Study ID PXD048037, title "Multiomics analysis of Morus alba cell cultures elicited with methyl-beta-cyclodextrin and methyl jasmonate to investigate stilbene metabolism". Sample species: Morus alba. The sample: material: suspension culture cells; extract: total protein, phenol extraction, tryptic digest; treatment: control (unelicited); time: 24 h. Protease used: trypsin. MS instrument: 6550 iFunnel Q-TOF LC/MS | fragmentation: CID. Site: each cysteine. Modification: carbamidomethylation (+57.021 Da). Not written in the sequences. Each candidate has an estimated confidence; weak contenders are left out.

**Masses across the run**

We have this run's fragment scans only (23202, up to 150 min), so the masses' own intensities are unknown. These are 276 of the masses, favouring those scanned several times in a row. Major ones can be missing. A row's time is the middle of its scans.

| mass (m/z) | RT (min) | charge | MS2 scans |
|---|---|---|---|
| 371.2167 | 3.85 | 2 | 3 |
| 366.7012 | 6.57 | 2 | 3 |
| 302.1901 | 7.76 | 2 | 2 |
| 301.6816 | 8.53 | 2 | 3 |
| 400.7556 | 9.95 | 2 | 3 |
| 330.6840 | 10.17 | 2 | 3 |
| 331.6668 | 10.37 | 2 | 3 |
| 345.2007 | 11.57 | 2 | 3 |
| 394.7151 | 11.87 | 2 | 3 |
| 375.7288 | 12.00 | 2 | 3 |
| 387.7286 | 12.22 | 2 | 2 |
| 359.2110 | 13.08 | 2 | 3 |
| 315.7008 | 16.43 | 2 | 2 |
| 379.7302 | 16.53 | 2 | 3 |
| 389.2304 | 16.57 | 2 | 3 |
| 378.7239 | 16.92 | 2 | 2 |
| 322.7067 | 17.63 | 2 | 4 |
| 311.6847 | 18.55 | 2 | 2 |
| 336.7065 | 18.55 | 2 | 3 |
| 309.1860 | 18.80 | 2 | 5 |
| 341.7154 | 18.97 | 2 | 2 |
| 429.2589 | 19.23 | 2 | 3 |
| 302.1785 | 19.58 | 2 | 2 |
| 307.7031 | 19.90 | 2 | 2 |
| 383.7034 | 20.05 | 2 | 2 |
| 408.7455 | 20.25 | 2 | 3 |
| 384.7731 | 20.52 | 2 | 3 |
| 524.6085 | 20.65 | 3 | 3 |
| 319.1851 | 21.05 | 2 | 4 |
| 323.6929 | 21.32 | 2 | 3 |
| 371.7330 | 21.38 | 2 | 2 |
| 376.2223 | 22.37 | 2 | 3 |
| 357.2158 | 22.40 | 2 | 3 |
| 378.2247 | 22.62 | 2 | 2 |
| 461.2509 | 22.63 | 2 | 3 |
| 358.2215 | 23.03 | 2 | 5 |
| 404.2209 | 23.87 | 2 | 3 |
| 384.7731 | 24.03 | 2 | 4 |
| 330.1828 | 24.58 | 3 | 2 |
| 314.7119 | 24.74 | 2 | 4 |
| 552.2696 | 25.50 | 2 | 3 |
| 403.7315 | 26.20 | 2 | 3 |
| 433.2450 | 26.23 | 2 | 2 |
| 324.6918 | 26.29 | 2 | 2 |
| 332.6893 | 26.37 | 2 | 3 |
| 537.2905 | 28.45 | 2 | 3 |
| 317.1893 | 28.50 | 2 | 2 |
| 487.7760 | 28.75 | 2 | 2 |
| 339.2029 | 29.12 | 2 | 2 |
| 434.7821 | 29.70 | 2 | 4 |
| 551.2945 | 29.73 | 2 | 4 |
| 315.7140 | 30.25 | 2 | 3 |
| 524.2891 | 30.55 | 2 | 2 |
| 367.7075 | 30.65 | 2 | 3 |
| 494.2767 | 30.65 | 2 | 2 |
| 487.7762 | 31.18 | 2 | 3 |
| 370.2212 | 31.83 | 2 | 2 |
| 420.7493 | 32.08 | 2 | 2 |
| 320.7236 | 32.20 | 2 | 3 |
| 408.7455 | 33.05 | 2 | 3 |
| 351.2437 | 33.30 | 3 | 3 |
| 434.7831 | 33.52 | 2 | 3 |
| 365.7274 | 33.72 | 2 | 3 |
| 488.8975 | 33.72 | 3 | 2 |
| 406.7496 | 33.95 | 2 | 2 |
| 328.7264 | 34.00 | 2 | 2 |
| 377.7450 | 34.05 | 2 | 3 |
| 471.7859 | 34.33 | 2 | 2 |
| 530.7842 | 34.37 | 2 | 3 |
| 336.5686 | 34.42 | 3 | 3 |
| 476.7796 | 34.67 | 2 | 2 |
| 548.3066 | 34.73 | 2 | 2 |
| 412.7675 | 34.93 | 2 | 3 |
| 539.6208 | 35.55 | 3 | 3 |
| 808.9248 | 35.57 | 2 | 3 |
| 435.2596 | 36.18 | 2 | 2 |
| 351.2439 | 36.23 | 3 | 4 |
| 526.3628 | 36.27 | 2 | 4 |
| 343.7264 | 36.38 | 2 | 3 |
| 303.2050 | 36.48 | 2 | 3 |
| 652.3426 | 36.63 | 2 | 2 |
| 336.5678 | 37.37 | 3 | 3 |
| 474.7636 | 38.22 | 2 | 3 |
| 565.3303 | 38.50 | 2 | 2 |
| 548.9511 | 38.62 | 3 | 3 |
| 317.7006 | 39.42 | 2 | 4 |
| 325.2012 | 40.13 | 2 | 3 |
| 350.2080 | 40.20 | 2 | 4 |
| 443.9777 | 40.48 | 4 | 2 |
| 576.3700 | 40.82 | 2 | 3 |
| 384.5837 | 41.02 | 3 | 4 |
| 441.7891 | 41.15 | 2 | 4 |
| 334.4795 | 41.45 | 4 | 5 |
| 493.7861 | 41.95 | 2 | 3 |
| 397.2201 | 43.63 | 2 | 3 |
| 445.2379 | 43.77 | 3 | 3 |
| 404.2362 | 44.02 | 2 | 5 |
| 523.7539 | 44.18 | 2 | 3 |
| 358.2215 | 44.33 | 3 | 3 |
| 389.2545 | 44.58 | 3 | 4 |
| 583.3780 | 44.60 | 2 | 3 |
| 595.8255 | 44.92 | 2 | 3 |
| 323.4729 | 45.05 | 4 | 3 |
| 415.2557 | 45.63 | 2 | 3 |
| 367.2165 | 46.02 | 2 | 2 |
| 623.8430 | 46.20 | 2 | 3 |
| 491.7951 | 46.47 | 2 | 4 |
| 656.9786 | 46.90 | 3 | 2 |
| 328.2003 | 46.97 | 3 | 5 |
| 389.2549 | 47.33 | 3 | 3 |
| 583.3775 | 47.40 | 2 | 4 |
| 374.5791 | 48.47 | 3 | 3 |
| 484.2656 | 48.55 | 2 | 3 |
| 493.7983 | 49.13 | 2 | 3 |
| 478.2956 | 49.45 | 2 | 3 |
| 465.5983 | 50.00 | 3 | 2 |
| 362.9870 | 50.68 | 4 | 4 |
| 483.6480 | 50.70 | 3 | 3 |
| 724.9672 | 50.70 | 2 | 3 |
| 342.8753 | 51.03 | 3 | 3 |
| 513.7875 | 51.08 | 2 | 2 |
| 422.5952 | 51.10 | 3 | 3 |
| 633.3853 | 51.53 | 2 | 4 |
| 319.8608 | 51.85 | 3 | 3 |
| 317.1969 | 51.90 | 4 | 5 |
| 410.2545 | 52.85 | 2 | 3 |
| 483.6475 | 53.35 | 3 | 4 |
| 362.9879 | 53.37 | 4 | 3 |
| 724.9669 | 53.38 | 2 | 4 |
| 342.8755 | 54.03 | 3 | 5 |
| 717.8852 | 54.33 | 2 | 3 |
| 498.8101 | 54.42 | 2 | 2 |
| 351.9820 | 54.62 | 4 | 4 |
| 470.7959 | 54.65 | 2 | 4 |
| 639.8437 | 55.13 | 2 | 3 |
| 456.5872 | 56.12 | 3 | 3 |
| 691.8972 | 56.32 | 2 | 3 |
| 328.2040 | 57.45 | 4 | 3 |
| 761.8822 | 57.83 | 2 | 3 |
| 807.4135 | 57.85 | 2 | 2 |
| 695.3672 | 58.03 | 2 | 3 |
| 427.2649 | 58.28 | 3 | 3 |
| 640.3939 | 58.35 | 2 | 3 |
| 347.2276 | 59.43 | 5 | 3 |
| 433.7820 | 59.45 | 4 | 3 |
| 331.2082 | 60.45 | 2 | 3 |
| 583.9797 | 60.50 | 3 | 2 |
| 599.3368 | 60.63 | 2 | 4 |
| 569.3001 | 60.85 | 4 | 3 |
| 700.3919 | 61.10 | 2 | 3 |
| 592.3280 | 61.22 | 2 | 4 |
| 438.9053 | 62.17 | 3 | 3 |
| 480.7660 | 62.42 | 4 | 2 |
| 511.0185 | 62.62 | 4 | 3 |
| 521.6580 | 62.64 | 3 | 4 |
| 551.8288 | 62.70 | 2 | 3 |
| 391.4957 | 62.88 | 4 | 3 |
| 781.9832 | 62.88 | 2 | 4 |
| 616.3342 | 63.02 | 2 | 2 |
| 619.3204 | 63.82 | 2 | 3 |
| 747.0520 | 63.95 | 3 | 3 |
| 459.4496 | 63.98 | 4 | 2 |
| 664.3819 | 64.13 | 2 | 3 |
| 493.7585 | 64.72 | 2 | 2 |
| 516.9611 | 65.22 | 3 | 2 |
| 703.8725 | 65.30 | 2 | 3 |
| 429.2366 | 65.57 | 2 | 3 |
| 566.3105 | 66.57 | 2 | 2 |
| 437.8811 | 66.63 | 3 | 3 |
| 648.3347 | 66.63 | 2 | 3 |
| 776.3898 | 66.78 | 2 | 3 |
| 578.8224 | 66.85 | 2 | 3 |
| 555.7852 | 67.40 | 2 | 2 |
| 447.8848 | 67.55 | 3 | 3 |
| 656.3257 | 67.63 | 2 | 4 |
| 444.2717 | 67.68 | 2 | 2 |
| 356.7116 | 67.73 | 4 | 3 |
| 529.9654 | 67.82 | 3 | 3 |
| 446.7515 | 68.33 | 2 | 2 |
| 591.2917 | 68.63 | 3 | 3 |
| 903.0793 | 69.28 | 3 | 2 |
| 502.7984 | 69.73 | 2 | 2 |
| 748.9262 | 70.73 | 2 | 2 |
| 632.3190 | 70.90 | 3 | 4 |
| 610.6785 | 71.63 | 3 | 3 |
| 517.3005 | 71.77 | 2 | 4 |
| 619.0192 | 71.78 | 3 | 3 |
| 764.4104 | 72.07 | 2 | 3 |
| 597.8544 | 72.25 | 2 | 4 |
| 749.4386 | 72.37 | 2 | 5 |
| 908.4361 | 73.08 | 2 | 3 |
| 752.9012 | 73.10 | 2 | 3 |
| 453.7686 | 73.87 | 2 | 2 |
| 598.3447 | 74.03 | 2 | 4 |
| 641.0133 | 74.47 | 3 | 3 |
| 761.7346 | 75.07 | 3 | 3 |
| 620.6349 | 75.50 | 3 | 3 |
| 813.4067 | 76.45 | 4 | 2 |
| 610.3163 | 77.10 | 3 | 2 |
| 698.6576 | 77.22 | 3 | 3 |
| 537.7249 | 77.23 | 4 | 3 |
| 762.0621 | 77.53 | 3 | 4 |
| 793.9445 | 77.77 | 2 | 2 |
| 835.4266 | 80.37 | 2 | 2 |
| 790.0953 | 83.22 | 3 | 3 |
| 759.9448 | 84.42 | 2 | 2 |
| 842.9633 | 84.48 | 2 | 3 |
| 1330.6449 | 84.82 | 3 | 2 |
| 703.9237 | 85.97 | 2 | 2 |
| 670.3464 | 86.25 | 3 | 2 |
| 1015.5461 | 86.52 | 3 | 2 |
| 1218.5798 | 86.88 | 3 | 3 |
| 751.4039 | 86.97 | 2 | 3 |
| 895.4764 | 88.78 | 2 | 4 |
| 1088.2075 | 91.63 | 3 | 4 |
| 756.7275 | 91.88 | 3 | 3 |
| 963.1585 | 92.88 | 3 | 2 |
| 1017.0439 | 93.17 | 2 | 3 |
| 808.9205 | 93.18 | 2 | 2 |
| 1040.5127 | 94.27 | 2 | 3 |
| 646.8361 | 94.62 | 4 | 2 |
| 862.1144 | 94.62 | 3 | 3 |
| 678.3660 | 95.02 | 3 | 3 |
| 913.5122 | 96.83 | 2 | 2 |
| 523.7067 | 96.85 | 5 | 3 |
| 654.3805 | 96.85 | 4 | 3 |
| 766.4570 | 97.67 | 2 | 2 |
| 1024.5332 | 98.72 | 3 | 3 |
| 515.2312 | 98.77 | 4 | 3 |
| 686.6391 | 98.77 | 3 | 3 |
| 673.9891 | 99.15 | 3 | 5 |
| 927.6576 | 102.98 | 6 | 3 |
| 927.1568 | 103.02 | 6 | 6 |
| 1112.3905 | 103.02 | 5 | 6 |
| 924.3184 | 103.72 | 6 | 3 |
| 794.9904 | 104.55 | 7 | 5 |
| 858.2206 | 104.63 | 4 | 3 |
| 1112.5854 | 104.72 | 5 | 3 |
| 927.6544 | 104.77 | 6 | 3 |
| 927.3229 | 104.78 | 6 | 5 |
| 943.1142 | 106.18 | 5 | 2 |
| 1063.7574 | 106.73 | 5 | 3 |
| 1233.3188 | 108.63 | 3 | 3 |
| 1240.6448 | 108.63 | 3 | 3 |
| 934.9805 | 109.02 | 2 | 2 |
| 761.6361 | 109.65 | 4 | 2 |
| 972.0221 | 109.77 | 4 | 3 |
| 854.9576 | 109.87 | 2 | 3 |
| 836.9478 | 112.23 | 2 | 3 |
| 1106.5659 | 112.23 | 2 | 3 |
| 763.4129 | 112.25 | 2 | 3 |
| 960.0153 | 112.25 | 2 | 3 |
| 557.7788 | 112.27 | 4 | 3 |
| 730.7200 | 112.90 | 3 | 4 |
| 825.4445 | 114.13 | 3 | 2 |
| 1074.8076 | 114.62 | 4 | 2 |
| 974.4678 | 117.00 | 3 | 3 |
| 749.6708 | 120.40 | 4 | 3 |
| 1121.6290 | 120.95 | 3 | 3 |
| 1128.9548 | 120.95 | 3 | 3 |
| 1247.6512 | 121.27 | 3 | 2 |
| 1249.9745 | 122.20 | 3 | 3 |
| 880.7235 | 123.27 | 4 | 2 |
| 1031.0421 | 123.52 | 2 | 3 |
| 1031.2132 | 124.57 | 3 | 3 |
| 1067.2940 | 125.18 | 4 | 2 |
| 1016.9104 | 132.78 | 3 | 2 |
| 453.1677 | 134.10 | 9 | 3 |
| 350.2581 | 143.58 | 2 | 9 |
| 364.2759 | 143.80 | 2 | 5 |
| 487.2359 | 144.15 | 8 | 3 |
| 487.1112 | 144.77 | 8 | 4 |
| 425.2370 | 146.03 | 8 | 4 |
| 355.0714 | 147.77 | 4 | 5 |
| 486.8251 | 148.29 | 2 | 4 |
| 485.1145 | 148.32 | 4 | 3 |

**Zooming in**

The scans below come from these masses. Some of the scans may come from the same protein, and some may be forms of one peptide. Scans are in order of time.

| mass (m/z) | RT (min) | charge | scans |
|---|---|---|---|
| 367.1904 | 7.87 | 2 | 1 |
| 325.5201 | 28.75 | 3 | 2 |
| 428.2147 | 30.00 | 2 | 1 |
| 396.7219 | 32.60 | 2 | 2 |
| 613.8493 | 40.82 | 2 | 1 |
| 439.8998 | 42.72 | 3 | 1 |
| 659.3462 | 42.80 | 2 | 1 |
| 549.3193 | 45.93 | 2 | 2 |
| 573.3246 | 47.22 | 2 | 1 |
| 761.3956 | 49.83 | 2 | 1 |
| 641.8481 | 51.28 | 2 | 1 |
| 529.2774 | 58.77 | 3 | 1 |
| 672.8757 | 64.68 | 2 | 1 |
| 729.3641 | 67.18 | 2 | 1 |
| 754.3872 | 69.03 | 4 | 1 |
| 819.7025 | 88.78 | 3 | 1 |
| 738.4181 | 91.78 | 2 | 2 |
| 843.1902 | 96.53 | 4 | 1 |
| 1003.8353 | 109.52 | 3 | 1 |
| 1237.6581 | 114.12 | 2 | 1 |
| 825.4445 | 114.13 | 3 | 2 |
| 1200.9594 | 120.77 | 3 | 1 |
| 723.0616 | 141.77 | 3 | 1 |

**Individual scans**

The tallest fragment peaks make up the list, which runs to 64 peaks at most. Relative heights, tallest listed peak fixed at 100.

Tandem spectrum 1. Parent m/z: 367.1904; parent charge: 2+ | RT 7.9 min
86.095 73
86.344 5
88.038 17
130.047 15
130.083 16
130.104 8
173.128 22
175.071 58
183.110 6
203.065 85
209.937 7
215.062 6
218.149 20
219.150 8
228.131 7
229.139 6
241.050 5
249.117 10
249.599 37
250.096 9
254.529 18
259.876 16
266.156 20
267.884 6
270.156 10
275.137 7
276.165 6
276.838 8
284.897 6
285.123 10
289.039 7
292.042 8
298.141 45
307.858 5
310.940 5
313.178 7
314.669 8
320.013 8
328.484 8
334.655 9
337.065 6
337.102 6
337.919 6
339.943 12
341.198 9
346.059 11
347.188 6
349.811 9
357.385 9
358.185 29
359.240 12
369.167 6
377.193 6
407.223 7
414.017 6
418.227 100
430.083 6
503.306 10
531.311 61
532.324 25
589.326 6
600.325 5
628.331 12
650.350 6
Proposed sequence: unknown

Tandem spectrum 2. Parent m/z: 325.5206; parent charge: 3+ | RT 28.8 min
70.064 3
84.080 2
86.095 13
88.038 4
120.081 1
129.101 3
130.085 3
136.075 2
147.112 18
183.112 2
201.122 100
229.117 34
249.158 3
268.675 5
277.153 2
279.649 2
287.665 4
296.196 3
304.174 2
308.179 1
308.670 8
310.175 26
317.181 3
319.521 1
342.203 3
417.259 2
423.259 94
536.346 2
Proposed sequence: FRLPENAK
Assignment confidence: high
Source protein: SHSP domain-containing protein (L484_006034, W9QP55, Morus notabilis)
Fragment assignments:
147.112	y_1
279.649	y_5++
304.174	b_2
417.259	b_3
129.101	y_1-H2O
130.085	y_1-NH3
201.122	y_2-NH3
319.521	prec-H2O+++
70.064	imm(P)
84.080	imm(K-NH3)
86.095	imm(L/I)
120.081	imm(F)

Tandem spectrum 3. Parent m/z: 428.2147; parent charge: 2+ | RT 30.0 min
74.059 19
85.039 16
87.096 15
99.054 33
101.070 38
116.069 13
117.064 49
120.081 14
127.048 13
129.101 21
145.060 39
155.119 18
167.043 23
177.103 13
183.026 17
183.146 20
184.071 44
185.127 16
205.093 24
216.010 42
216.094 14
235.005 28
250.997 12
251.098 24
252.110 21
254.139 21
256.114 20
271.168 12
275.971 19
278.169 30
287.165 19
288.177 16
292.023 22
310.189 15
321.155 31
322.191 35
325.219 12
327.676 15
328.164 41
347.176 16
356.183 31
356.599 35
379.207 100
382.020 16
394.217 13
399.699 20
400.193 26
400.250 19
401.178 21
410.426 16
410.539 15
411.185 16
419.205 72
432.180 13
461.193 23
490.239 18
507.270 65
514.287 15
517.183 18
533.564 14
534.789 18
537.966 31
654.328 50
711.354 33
Proposed sequence: GSGFQGFR
Assignment confidence: high
Source protein: Caffeic acid 3-O-methyltransferase (L484_003471, W9R5L1, Morus notabilis)
Fragment assignments:
322.191	y_2
379.207	y_3
507.270	y_4
254.139	y_4++
654.328	y_5
327.676	y_5++
711.354	y_6
356.183	y_6++
399.699	y_7++
145.060	b_2
490.239	y_4-NH3
127.048	b_2-H2O
184.071	b_3-H2O
117.064	a_2
419.205	prec-H2O++
101.070	imm(Q)
120.081	imm(F)

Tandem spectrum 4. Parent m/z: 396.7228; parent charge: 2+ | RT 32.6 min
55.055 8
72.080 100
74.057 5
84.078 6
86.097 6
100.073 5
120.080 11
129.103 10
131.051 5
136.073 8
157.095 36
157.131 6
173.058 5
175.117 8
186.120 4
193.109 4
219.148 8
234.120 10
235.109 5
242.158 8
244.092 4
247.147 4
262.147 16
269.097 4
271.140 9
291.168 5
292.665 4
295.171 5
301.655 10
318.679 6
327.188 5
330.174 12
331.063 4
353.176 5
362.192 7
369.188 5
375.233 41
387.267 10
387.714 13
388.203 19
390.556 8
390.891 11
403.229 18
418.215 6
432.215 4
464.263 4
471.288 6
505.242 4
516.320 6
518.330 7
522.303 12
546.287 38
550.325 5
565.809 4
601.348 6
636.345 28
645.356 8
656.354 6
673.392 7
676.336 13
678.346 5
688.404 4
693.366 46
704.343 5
Proposed sequence: VGNFLSR
Assignment confidence: very high
Source protein: UTP--glucose-1-phosphate uridylyltransferase (L484_007784, W9S3E1, Morus notabilis)
Fragment assignments:
175.117	y_1
262.147	y_2
375.233	y_3
522.303	y_4
636.345	y_5
318.679	y_5++
693.366	y_6
157.095	b_2
271.140	b_3
418.215	b_4
676.336	y_6-NH3
129.103	a_2
387.714	prec-H2O++
388.203	prec-NH3++
72.080	imm(V)
86.097	imm(L/I)
120.080	imm(F)

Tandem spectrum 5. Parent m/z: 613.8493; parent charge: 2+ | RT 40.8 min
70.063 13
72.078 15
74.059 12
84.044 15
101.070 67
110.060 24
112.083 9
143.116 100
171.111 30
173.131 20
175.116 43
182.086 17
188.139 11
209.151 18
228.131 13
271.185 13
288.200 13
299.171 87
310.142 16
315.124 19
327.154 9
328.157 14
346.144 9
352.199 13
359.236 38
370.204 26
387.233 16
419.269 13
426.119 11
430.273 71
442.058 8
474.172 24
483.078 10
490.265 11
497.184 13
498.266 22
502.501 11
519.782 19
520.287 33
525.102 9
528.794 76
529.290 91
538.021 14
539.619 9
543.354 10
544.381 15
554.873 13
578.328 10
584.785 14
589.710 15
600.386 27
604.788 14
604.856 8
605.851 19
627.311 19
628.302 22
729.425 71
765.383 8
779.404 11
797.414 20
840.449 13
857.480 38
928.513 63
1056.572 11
Proposed sequence: AVQAQEGIAALR
Assignment confidence: very high
Source protein: Cell division protein FtsZ-2-2-like protein (L484_015396, W9RNX7, Morus notabilis)
Fragment assignments:
175.116	y_1
288.200	y_2
359.236	y_3
430.273	y_4
543.354	y_5
600.386	y_6
729.425	y_7
857.480	y_8
928.513	y_9
1056.572	y_10
528.794	y_10++
578.328	y_11++
171.111	b_2
299.171	b_3
370.204	b_4
498.266	b_5
627.311	b_6
797.414	b_8
840.449	y_8-NH3
519.782	y_10-H2O++
520.287	y_10-NH3++
352.199	b_4-H2O
779.404	b_8-H2O
143.116	a_2
228.131	int(VQ)
72.078	imm(V)
84.044	imm(E-H2O)
101.070	imm(Q)

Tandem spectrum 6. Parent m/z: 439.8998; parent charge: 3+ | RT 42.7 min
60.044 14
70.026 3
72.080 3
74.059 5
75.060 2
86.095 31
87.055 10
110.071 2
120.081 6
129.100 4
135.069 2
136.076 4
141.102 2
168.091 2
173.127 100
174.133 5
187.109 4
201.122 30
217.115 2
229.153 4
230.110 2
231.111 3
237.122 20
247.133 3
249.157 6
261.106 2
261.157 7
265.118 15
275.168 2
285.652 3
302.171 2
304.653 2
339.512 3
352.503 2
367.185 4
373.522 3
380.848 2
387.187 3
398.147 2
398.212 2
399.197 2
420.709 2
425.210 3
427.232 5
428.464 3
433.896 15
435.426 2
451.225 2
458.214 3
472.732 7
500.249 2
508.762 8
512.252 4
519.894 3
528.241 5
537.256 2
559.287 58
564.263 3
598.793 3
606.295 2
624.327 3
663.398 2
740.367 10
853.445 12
Proposed sequence: SLTYLDLNHNK
Assignment confidence: very high
Source protein: Polygalacturonase inhibitor (L484_028061, W9SWB8, Morus notabilis)
Fragment assignments:
74.059	y_1++
261.157	y_2
398.212	y_3
512.252	y_4
740.367	y_6
853.445	y_7
427.232	y_7++
508.762	y_8++
339.512	y_8+++
559.287	y_9++
201.122	b_2
302.171	b_3
129.100	y_1-H2O
500.249	y_8-NH3++
60.044	a_1
173.127	a_2
433.896	prec-H2O+++
237.122	int(TY-CO)
265.118	int(TY)
86.095	imm(L/I)
87.055	imm(N)
110.071	imm(H)
136.076	imm(Y)

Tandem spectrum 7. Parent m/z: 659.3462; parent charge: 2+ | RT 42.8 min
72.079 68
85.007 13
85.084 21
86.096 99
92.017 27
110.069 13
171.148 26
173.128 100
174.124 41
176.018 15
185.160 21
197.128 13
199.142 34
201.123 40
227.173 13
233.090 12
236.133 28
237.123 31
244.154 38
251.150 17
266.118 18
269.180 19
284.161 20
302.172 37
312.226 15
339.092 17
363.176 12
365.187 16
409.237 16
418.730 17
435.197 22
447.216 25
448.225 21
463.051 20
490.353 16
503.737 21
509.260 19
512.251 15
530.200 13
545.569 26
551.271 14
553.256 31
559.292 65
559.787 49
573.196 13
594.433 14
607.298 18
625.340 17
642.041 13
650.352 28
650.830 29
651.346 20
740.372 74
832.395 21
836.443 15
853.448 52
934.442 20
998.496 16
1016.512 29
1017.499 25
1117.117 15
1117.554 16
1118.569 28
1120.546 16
Same neutral mass as scan 6, in a different charge state and at about the same time. Recurring here: scan 6's b_2, b_3, y_4, y_6, y_7 and y_9++.
Proposed sequence: SLTYLDLNHNK
Assignment confidence: very high
Source protein: Polygalacturonase inhibitor (L484_028061, W9SWB8, Morus notabilis)
Fragment assignments:
512.251	y_4
625.340	y_5
740.372	y_6
853.448	y_7
1016.512	y_8
1117.554	y_9
559.292	y_9++
201.123	b_2
302.172	b_3
836.443	y_7-NH3
998.496	y_8-H2O
284.161	b_3-H2O
447.216	b_4-H2O
173.128	a_2
650.830	prec-NH3++
86.096	imm(L/I)
110.069	imm(H)

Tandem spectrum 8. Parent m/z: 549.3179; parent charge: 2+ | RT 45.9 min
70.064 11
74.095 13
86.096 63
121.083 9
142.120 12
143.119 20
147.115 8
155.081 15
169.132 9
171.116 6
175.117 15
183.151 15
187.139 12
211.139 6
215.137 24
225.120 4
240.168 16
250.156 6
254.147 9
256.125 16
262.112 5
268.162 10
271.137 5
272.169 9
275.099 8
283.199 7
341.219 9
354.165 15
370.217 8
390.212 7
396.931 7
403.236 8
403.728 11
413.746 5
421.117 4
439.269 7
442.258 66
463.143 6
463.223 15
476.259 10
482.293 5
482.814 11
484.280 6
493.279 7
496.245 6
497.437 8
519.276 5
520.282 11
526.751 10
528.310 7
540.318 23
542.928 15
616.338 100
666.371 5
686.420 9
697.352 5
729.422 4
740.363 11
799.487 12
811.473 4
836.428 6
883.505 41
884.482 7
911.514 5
Proposed sequence: LTGPIPSSIGR
Assignment confidence: very high
Source protein: Polygalacturonase inhibitor (L484_028061, W9SWB8, Morus notabilis)
Fragment assignments:
175.117	y_1
519.276	y_5
616.338	y_6
729.422	y_7
413.746	y_8++
883.505	y_9
442.258	y_9++
215.137	b_2
482.293	b_5
666.371	b_7
254.147	b_3-H2O
540.318	prec-H2O++
155.081	int(GP)
268.162	int(GPI)
70.064	imm(P)
86.096	imm(L/I)

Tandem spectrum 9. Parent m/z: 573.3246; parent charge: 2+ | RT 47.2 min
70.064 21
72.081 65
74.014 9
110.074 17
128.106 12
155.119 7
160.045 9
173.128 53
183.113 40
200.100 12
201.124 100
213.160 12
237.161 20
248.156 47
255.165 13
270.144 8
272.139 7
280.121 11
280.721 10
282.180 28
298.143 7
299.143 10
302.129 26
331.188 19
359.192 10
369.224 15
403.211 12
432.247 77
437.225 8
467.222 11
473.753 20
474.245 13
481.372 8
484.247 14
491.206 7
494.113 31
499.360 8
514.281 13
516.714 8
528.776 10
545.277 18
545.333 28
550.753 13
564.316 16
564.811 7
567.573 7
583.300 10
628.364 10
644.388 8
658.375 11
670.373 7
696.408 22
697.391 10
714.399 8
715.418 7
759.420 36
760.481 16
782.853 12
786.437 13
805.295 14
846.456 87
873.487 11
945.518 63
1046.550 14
Proposed sequence: VTVSDVLPSTK
Assignment confidence: very high
Source protein: Mitochondrial outer membrane protein porin 4 (L484_001184, W9T279, Morus notabilis)
Fragment assignments:
248.156	y_2
432.247	y_4
545.333	y_5
644.388	y_6
759.420	y_7
846.456	y_8
945.518	y_9
1046.550	y_10
201.124	b_2
714.399	b_7
183.113	b_2-H2O
282.180	b_3-H2O
484.247	b_5-H2O
583.300	b_6-H2O
173.128	a_2
564.316	prec-H2O++
564.811	prec-NH3++
213.160	int(VL)
70.064	imm(P)
72.081	imm(V)

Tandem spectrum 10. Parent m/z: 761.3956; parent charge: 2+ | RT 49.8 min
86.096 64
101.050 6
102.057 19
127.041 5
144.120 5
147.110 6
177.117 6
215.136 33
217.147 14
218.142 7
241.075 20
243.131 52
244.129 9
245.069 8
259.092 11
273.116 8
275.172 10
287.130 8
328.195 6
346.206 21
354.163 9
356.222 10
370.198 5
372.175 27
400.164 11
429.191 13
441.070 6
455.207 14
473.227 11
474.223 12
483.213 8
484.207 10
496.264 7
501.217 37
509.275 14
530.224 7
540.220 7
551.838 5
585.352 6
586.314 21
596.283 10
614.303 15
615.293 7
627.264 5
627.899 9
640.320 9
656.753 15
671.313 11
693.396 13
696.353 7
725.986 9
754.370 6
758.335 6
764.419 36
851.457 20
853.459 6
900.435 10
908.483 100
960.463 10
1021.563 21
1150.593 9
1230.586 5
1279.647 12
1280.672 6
Proposed sequence: IEEELGSAAIYAGAK
Assignment confidence: very high
Source protein: phosphopyruvate hydratase (L484_001983, W9R689, Morus notabilis)
Fragment assignments:
147.110	y_1
275.172	y_3
346.206	y_4
509.275	y_5
693.396	y_7
764.419	y_8
851.457	y_9
908.483	y_10
1021.563	y_11
1150.593	y_12
1279.647	y_13
640.320	y_13++
243.131	b_2
372.175	b_3
501.217	b_4
614.303	b_5
671.313	b_6
900.435	b_9
328.195	y_4-H2O
354.163	b_3-H2O
483.213	b_4-H2O
596.283	b_5-H2O
215.136	a_2
259.092	int(EE)
86.096	imm(L/I)

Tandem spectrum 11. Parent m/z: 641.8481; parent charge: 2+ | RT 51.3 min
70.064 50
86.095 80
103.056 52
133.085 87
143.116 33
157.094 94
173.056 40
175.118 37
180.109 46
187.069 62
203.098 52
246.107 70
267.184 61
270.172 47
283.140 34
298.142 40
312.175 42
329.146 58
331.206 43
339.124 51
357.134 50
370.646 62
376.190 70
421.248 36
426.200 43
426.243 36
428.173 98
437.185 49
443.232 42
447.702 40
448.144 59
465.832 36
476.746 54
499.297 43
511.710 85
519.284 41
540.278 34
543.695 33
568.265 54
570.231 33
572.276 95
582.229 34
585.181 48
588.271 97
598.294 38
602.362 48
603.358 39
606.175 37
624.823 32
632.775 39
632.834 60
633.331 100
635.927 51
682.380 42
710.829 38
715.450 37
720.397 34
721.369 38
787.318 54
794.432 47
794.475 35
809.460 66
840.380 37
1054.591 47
Proposed sequence: unassigned

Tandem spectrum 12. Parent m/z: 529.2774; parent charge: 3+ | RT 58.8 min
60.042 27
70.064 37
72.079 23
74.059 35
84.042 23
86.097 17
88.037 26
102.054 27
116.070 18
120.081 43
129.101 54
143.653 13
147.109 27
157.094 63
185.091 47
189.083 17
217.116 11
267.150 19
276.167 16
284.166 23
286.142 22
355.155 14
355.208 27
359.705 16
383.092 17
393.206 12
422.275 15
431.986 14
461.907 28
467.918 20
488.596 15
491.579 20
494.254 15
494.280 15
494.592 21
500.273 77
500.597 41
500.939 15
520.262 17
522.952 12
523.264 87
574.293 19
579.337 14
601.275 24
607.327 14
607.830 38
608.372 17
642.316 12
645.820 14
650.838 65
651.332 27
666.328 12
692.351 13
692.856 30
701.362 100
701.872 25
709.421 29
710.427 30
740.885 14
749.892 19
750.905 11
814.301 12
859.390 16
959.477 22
Proposed sequence: SPTSLDFETSVFKK
Assignment confidence: very high
Source protein: Acetohydroxy-acid reductoisomerase (L484_004803, W9R9X3, Morus notabilis)
Fragment assignments:
74.059	y_1++
422.275	y_3
608.372	y_5
709.421	y_6
355.208	y_6++
607.327	y_10++
650.838	y_11++
701.362	y_12++
749.892	y_13++
185.091	b_2
286.142	b_3
601.275	b_6
129.101	y_1-H2O
642.316	y_11-NH3++
692.351	y_12-H2O++
692.856	y_12-NH3++
740.885	y_13-H2O++
355.155	b_4-H2O
859.390	b_8-H2O
157.094	a_2
523.264	prec-H2O+++
276.167	int(FK)
70.064	imm(P)
72.079	imm(V)
86.097	imm(L/I)
102.054	imm(E)
120.081	imm(F)

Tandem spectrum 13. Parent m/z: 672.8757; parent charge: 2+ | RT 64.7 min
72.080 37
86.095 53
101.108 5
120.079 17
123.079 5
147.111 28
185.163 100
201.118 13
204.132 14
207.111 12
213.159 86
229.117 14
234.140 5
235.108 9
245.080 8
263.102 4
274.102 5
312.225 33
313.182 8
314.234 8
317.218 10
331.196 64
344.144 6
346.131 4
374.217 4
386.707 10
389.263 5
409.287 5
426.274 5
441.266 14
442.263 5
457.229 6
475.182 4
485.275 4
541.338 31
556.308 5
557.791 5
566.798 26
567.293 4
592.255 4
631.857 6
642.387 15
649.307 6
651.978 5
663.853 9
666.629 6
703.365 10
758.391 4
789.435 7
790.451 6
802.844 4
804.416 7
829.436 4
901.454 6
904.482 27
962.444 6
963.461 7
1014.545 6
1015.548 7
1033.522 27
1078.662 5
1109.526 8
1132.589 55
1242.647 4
Proposed sequence: LVVEDFTPLPSK
Assignment confidence: very high
Source protein: UTP--glucose-1-phosphate uridylyltransferase (L484_007784, W9S3E1, Morus notabilis)
Fragment assignments:
147.111	y_1
331.196	y_3
541.338	y_5
642.387	y_6
789.435	y_7
904.482	y_8
1033.522	y_9
1132.589	y_10
566.798	y_10++
213.159	b_2
312.225	b_3
441.266	b_4
556.308	b_5
703.365	b_6
804.416	b_7
901.454	b_8
1014.545	b_9
313.182	y_3-H2O
426.274	y_4-H2O
557.791	y_10-H2O++
185.163	a_2
229.117	int(VE)
235.108	int(DF-CO)
263.102	int(DF)
344.144	int(VED)
72.080	imm(V)
86.095	imm(L/I)
101.108	imm(K)
120.079	imm(F)
1015.548	b_9 isotope

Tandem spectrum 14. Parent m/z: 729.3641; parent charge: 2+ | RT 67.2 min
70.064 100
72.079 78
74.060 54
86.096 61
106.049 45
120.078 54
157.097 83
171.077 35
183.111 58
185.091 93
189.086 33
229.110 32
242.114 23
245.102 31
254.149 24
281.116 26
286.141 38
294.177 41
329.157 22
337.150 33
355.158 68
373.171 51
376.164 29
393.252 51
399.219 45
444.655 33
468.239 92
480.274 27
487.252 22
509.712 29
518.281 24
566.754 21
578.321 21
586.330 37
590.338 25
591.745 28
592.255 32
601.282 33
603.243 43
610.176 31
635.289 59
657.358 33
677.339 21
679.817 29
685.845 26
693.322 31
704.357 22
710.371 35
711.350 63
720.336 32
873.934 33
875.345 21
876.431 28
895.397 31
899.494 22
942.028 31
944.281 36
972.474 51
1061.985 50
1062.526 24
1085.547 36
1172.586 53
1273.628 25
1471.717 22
Against scan 12, this peptide measures about 128.10 Da lighter. The peaks in common include scan 12's b_2, b_3 and b_6. Moved by the same mass, divided by the ion's charge: scan 12's y_3 to 294.177 (y_2 here), y_5 to 480.274 (y_4 here), y_13++ to 685.845 (y_12++ here).
Proposed sequence: SPTSLDFETSVFK
Assignment confidence: very high
Source protein: Acetohydroxy-acid reductoisomerase (L484_004803, W9R9X3, Morus notabilis)
Fragment assignments:
294.177	y_2
393.252	y_3
480.274	y_4
710.371	y_6
972.474	y_8
1085.547	y_9
1172.586	y_10
1273.628	y_11
685.845	y_12++
185.091	b_2
286.141	b_3
373.171	b_4
601.282	b_6
677.339	y_12-NH3++
355.158	b_4-H2O
468.239	b_5-H2O
157.097	a_2
171.077	int(TS-H2O)
189.086	int(TS)
70.064	imm(P)
72.079	imm(V)
74.060	imm(T)
86.096	imm(L/I)
120.078	imm(F)

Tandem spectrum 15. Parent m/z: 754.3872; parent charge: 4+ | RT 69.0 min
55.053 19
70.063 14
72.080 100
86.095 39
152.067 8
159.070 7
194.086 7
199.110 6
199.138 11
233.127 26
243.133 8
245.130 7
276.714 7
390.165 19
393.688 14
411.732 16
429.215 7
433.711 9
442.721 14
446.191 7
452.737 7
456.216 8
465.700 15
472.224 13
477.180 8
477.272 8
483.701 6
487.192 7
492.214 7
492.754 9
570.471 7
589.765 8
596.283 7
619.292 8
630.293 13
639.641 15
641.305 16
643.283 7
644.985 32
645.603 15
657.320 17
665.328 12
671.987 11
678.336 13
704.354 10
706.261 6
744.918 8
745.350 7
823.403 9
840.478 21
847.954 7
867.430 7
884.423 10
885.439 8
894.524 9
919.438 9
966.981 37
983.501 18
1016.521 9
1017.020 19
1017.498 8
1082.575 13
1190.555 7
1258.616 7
Proposed sequence: IQTPTDEVVVPYETLAPTSDDPEEIKK
Assignment confidence: low
Source protein: UTP--glucose-1-phosphate uridylyltransferase (L484_007784, W9S3E1, Morus notabilis), if the peptide is right
Fragment assignments:
1258.616	y_11
665.328	y_12++
966.981	y_17++
644.985	y_17+++
1016.521	y_18++
884.423	b_8
983.501	b_9
1082.575	b_10
390.165	int(PYE)
70.063	imm(P)
72.080	imm(V)
86.095	imm(L/I)
1017.020	y_18++ isotope

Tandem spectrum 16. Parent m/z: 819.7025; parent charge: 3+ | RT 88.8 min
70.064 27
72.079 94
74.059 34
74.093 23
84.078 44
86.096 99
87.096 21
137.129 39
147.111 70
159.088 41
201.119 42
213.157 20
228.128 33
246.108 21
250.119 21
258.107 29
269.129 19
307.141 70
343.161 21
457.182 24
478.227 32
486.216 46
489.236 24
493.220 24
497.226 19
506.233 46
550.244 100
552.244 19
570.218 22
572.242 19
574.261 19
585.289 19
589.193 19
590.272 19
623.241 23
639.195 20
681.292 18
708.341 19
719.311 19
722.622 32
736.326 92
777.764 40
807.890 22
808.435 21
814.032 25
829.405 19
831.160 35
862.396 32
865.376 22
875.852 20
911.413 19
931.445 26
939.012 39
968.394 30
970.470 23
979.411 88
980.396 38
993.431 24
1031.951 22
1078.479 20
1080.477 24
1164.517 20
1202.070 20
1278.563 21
Proposed sequence: IDNYMVQQ(+0.98)LDGTVNEWGWCK
Assignment confidence: low
Alternative assignments: IDNYMVQ(+0.98)QLDGTVNEWGWCK (low)
The fragments leave the site open.
Source protein: phosphopyruvate hydratase (L484_001983, W9R689, Morus notabilis)
Fragment assignments (best match):
147.111	y_1
74.059	y_1++
307.141	y_2
493.220	y_3
550.244	y_4
865.376	y_6
979.411	y_7
1078.479	y_8
590.272	y_9++
343.161	b_3
506.233	b_4
736.326	b_6
993.431	b_8
1278.563	b_11
719.311	b_6-NH3
478.227	a_4
708.341	a_6
814.032	prec-NH3+++
258.107	int(QQ(+0.98))
486.216	int(QQ(+0.98)LD)
72.079	imm(V)
86.096	imm(L/I)

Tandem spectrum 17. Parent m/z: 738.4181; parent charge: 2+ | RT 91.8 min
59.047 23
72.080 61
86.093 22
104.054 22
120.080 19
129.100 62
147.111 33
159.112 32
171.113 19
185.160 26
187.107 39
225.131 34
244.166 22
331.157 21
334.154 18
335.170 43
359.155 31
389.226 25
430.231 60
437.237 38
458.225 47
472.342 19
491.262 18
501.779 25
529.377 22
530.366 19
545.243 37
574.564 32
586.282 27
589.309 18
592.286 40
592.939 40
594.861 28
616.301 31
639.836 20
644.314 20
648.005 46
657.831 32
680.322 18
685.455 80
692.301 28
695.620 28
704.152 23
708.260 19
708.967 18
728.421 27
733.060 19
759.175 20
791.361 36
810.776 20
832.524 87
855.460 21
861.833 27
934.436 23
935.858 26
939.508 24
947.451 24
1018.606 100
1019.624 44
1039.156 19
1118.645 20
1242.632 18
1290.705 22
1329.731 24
Proposed sequence: VSGDVWFGVGIVLK
Assignment confidence: very high
Source protein: UTP--glucose-1-phosphate uridylyltransferase (L484_007784, W9S3E1, Morus notabilis)
Fragment assignments:
147.111	y_1
472.342	y_4
529.377	y_5
685.455	y_7
832.524	y_8
1018.606	y_9
187.107	b_2
359.155	b_4
458.225	b_5
644.314	b_6
791.361	b_7
947.451	b_9
1329.731	b_13
159.112	a_2
430.231	a_5
72.080	imm(V)
120.080	imm(F)

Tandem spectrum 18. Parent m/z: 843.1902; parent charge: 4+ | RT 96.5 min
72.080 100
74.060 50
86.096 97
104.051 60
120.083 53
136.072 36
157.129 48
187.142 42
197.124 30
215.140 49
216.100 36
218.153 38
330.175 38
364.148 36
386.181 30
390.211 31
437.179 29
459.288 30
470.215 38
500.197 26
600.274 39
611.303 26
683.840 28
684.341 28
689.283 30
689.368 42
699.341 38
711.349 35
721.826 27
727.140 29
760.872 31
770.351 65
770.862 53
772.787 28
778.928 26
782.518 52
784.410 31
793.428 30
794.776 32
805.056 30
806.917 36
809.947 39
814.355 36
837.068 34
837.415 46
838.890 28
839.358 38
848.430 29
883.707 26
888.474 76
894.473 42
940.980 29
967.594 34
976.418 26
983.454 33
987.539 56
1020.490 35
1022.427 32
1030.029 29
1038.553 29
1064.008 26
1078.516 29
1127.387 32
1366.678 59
Proposed sequence: ALIEEALHGSDMVFVTAGMGGGTGTGGAPIIAGIAK
Assignment confidence: low
Source protein: Cell division protein FtsZ-2-2-like protein (L484_015396, W9RNX7, Morus notabilis), if the peptide is right
Fragment assignments:
74.060	y_1++
218.153	y_2
459.288	y_5
782.518	y_8
967.594	y_11
793.428	y_19++
1366.678	b_13
683.840	b_13++
806.917	b_15++
784.410	y_19-H2O++
848.430	b_16-H2O++
216.100	int(GGT)
72.080	imm(V)
86.096	imm(L/I)
104.051	imm(M)
120.083	imm(F)
684.341	b_13++ isotope

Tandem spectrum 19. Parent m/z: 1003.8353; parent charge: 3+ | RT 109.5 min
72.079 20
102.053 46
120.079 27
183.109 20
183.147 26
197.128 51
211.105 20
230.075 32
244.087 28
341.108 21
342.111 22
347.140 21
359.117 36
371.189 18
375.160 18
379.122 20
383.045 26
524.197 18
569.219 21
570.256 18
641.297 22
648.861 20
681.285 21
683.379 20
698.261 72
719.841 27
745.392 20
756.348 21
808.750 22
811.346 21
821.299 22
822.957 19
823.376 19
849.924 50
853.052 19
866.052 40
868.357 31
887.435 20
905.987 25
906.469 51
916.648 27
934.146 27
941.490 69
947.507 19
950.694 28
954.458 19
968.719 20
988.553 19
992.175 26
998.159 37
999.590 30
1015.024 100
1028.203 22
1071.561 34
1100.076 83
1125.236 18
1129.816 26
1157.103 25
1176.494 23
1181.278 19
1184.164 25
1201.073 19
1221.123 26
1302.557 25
Proposed sequence: (-17.03)-QVEDNELGLFAIFDGHLSHEIPNYLR
Assignment confidence: high
Source protein: protein-serine/threonine phosphatase (L484_009608, W9SHZ4, Morus notabilis)
Fragment assignments:
941.490	y_16++
1015.024	y_17++
1071.561	y_18++
1100.076	y_19++
1221.123	y_21++
211.105	b_2
569.219	b_5
698.261	b_6
811.346	b_7
868.357	b_8
183.109	a_2
998.159	prec-NH3+++
341.108	int(EDN-H2O)
359.117	int(EDN)
72.079	imm(V)
120.079	imm(F)

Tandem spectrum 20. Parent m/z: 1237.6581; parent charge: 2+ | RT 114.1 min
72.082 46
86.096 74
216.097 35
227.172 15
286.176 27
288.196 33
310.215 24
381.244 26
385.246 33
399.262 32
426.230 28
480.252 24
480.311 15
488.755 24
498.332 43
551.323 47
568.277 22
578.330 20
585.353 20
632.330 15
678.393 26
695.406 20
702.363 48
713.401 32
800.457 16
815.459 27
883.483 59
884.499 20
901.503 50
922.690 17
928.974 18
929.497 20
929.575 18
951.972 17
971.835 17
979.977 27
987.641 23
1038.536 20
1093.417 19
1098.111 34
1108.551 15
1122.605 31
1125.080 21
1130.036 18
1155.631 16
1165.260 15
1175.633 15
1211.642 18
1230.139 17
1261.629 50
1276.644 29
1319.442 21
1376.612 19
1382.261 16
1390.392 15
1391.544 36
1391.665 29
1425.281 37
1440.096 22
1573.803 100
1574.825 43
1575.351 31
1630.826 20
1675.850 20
Proposed sequence: LLTAVSQSTPVTEAFNLADDILR
Assignment confidence: high
Source protein: Cell division protein FtsZ-2-2-like protein (L484_015396, W9RNX7, Morus notabilis)
Fragment assignments:
815.459	y_7
929.497	y_8
1276.644	y_11
1573.803	y_14
1038.536	y_19++
227.172	b_2
399.262	b_4
498.332	b_5
585.353	b_6
800.457	b_8
901.503	b_9
979.977	y_18-H2O++
310.215	b_3-H2O
381.244	b_4-H2O
480.311	b_5-H2O
695.406	b_7-H2O
883.483	b_9-H2O
286.176	int(LTA)
385.246	int(LTAV)
72.082	imm(V)
86.096	imm(L/I)

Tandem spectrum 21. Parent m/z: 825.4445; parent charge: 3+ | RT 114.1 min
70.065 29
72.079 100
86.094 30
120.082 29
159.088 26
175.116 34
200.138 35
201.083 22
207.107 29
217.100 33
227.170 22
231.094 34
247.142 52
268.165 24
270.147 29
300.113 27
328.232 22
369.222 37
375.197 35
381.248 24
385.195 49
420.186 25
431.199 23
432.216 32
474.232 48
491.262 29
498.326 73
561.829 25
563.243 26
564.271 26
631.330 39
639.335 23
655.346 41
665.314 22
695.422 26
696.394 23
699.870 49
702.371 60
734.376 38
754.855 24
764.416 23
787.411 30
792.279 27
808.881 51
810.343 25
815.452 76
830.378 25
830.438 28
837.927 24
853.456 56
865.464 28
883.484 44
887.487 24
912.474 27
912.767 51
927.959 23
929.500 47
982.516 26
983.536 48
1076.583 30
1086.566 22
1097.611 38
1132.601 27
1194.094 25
Same neutral mass as scan 20, in a different charge state and at about the same time. Shared peaks include that scan's b_2, b_5, y_7 and y_8.
Proposed sequence: LLTAVSQSTPVTEAFNLADDILR
Assignment confidence: high
Source protein: Cell division protein FtsZ-2-2-like protein (L484_015396, W9RNX7, Morus notabilis)
Fragment assignments:
175.116	y_1
631.330	y_5
702.371	y_6
815.452	y_7
929.500	y_8
1076.583	y_9
787.411	y_14++
837.927	y_15++
227.170	b_2
498.326	b_5
1097.611	b_11
912.474	y_8-NH3
381.248	b_4-H2O
696.394	b_7-NH3
883.484	b_9-H2O
375.197	int(FNL)
70.065	imm(P)
72.079	imm(V)
86.094	imm(L/I)
120.082	imm(F)

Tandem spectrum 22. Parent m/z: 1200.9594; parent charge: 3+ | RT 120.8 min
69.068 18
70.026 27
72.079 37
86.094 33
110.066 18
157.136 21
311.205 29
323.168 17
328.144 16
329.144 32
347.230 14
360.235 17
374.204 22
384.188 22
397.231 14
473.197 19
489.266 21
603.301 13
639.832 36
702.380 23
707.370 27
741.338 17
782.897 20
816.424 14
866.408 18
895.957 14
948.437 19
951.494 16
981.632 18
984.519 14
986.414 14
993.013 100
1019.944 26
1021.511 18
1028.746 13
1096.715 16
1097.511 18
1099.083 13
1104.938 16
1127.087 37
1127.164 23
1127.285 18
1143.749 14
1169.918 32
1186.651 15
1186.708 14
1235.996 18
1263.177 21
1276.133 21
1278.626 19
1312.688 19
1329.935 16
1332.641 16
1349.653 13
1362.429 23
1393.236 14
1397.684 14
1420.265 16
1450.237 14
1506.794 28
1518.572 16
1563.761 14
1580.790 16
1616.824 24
Proposed sequence: VNDLFLNYADLAGPIPPQVGDLPYLETLMFHK
Assignment confidence: high
Source protein: Polygalacturonase inhibitor (L484_028061, W9SWB8, Morus notabilis)
Fragment assignments:
639.832	y_10++
1563.761	y_13
895.957	y_15++
993.013	y_17++
1393.236	y_25++
1450.237	y_26++
329.144	b_3
702.380	b_6
816.424	b_7
1278.626	b_11
1349.653	b_12
1616.824	b_15
1332.641	b_12-NH3
323.168	int(PPQ)
374.204	int(LPY)
489.266	int(DLFL)
72.079	imm(V)
86.094	imm(L/I)

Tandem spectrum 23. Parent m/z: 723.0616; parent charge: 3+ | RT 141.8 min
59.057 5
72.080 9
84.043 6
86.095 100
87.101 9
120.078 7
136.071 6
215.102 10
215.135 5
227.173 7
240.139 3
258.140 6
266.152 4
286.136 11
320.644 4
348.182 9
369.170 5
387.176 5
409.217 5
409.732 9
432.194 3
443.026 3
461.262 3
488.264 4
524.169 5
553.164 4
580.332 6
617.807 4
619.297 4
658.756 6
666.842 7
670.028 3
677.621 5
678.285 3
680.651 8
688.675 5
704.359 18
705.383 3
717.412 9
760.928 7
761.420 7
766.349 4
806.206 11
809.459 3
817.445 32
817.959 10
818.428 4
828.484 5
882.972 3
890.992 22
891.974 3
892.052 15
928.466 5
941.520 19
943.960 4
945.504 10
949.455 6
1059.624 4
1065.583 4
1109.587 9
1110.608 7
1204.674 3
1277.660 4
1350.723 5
Proposed sequence: DGLTFLDLIVIQIENLNSK with a sodium ion in place of a proton (+21.982 Da); the site is not settled
Assignment confidence: low
Source protein: UTP--glucose-1-phosphate uridylyltransferase (L484_007784, W9S3E1, Morus notabilis), if the peptide is right
Fragment assignments:
348.182	y_3
704.359	y_6
817.445	y_7
409.217	y_7++
945.504	y_8
760.928	y_13++
890.992	y_15++
941.520	y_16++
286.136	b_3
1109.587	b_10
1350.723	b_12
928.466	y_8-NH3
369.170	b_4-H2O
766.349	b_7-H2O
1204.674	b_11-H2O
258.140	a_3
227.173	int(LI)
72.080	imm(V)
86.095	imm(L/I)
120.078	imm(F)

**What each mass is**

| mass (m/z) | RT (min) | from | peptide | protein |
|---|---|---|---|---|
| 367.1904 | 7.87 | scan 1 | not assigned | - |
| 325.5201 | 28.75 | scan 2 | FRLPENAK | SHSP domain-containing protein (W9QP55) |
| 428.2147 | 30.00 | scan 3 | GSGFQGFR | Caffeic acid 3-O-methyltransferase (W9R5L1) |
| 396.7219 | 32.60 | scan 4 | VGNFLSR | UTP--glucose-1-phosphate uridylyltransferase (W9S3E1) |
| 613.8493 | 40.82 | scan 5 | AVQAQEGIAALR | Cell division protein FtsZ-2-2-like protein (W9RNX7) |
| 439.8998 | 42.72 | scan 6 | SLTYLDLNHNK | Polygalacturonase inhibitor (W9SWB8) |
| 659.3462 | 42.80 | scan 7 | SLTYLDLNHNK | Polygalacturonase inhibitor (W9SWB8) |
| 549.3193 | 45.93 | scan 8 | LTGPIPSSIGR | Polygalacturonase inhibitor (W9SWB8) |
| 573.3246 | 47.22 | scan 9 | VTVSDVLPSTK | Mitochondrial outer membrane protein porin 4 (W9T279) |
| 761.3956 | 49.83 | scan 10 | IEEELGSAAIYAGAK | phosphopyruvate hydratase (W9R689) |
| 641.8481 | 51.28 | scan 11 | not assigned | - |
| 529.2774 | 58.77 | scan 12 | SPTSLDFETSVFKK | Acetohydroxy-acid reductoisomerase (W9R9X3) |
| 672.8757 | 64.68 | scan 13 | LVVEDFTPLPSK | UTP--glucose-1-phosphate uridylyltransferase (W9S3E1) |
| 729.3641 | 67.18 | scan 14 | SPTSLDFETSVFK | Acetohydroxy-acid reductoisomerase (W9R9X3) |
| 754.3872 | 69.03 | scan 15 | IQTPTDEVVVPYETLAPTSDDPEEIKK (uncertain) | UTP--glucose-1-phosphate uridylyltransferase (W9S3E1), if the peptide is right |
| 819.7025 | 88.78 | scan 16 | IDNYMVQQ(+0.98)LDGTVNEWGWCK (site uncertain) | phosphopyruvate hydratase (W9R689) |
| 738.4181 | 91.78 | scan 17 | VSGDVWFGVGIVLK | UTP--glucose-1-phosphate uridylyltransferase (W9S3E1) |
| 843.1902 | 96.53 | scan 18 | ALIEEALHGSDMVFVTAGMGGGTGTGGAPIIAGIAK (uncertain) | Cell division protein FtsZ-2-2-like protein (W9RNX7), if the peptide is right |
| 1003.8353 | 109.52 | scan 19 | (-17.03)-QVEDNELGLFAIFDGHLSHEIPNYLR | protein-serine/threonine phosphatase (W9SHZ4) |
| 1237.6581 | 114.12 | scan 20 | LLTAVSQSTPVTEAFNLADDILR | Cell division protein FtsZ-2-2-like protein (W9RNX7) |
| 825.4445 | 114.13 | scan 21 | LLTAVSQSTPVTEAFNLADDILR | Cell division protein FtsZ-2-2-like protein (W9RNX7) |
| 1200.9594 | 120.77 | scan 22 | VNDLFLNYADLAGPIPPQVGDLPYLETLMFHK | Polygalacturonase inhibitor (W9SWB8) |
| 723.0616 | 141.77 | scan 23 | DGLTFLDLIVIQIENLNSK plus a sodium ion in place of a proton (+21.982 Da), site not determined (only a guess) | UTP--glucose-1-phosphate uridylyltransferase (W9S3E1), if the peptide is right |

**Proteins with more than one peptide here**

- Scans 4, 13 and 17: 3 peptides of UTP--glucose-1-phosphate uridylyltransferase (L484_007784, W9S3E1, Morus notabilis). These scans cover residues 176-187, 411-417 and 432-445 of its 688 residues. Scans 15 and 23 may belong here too.
- Scans 5, 20 and 21: 2 peptides of Cell division protein FtsZ-2-2-like protein (L484_015396, W9RNX7, Morus notabilis). These scans cover residues 258-269 and 283-305 of its 480 residues. Scan 18 may belong here too.
- Scans 6, 7, 8 and 22: 3 peptides of Polygalacturonase inhibitor (L484_028061, W9SWB8, Morus notabilis). These scans cover residues 72-103, 155-165 and 264-274 of its 332 residues.
- Scans 10 and 16: 2 peptides of phosphopyruvate hydratase (L484_001983, W9R689, Morus notabilis). These scans cover residues 89-108 and 397-411 of its 419 residues.
- Scans 12 and 14: 2 peptides of Acetohydroxy-acid reductoisomerase (L484_004803, W9R9X3, Morus notabilis). These scans cover residues 68-81 of its 427 residues.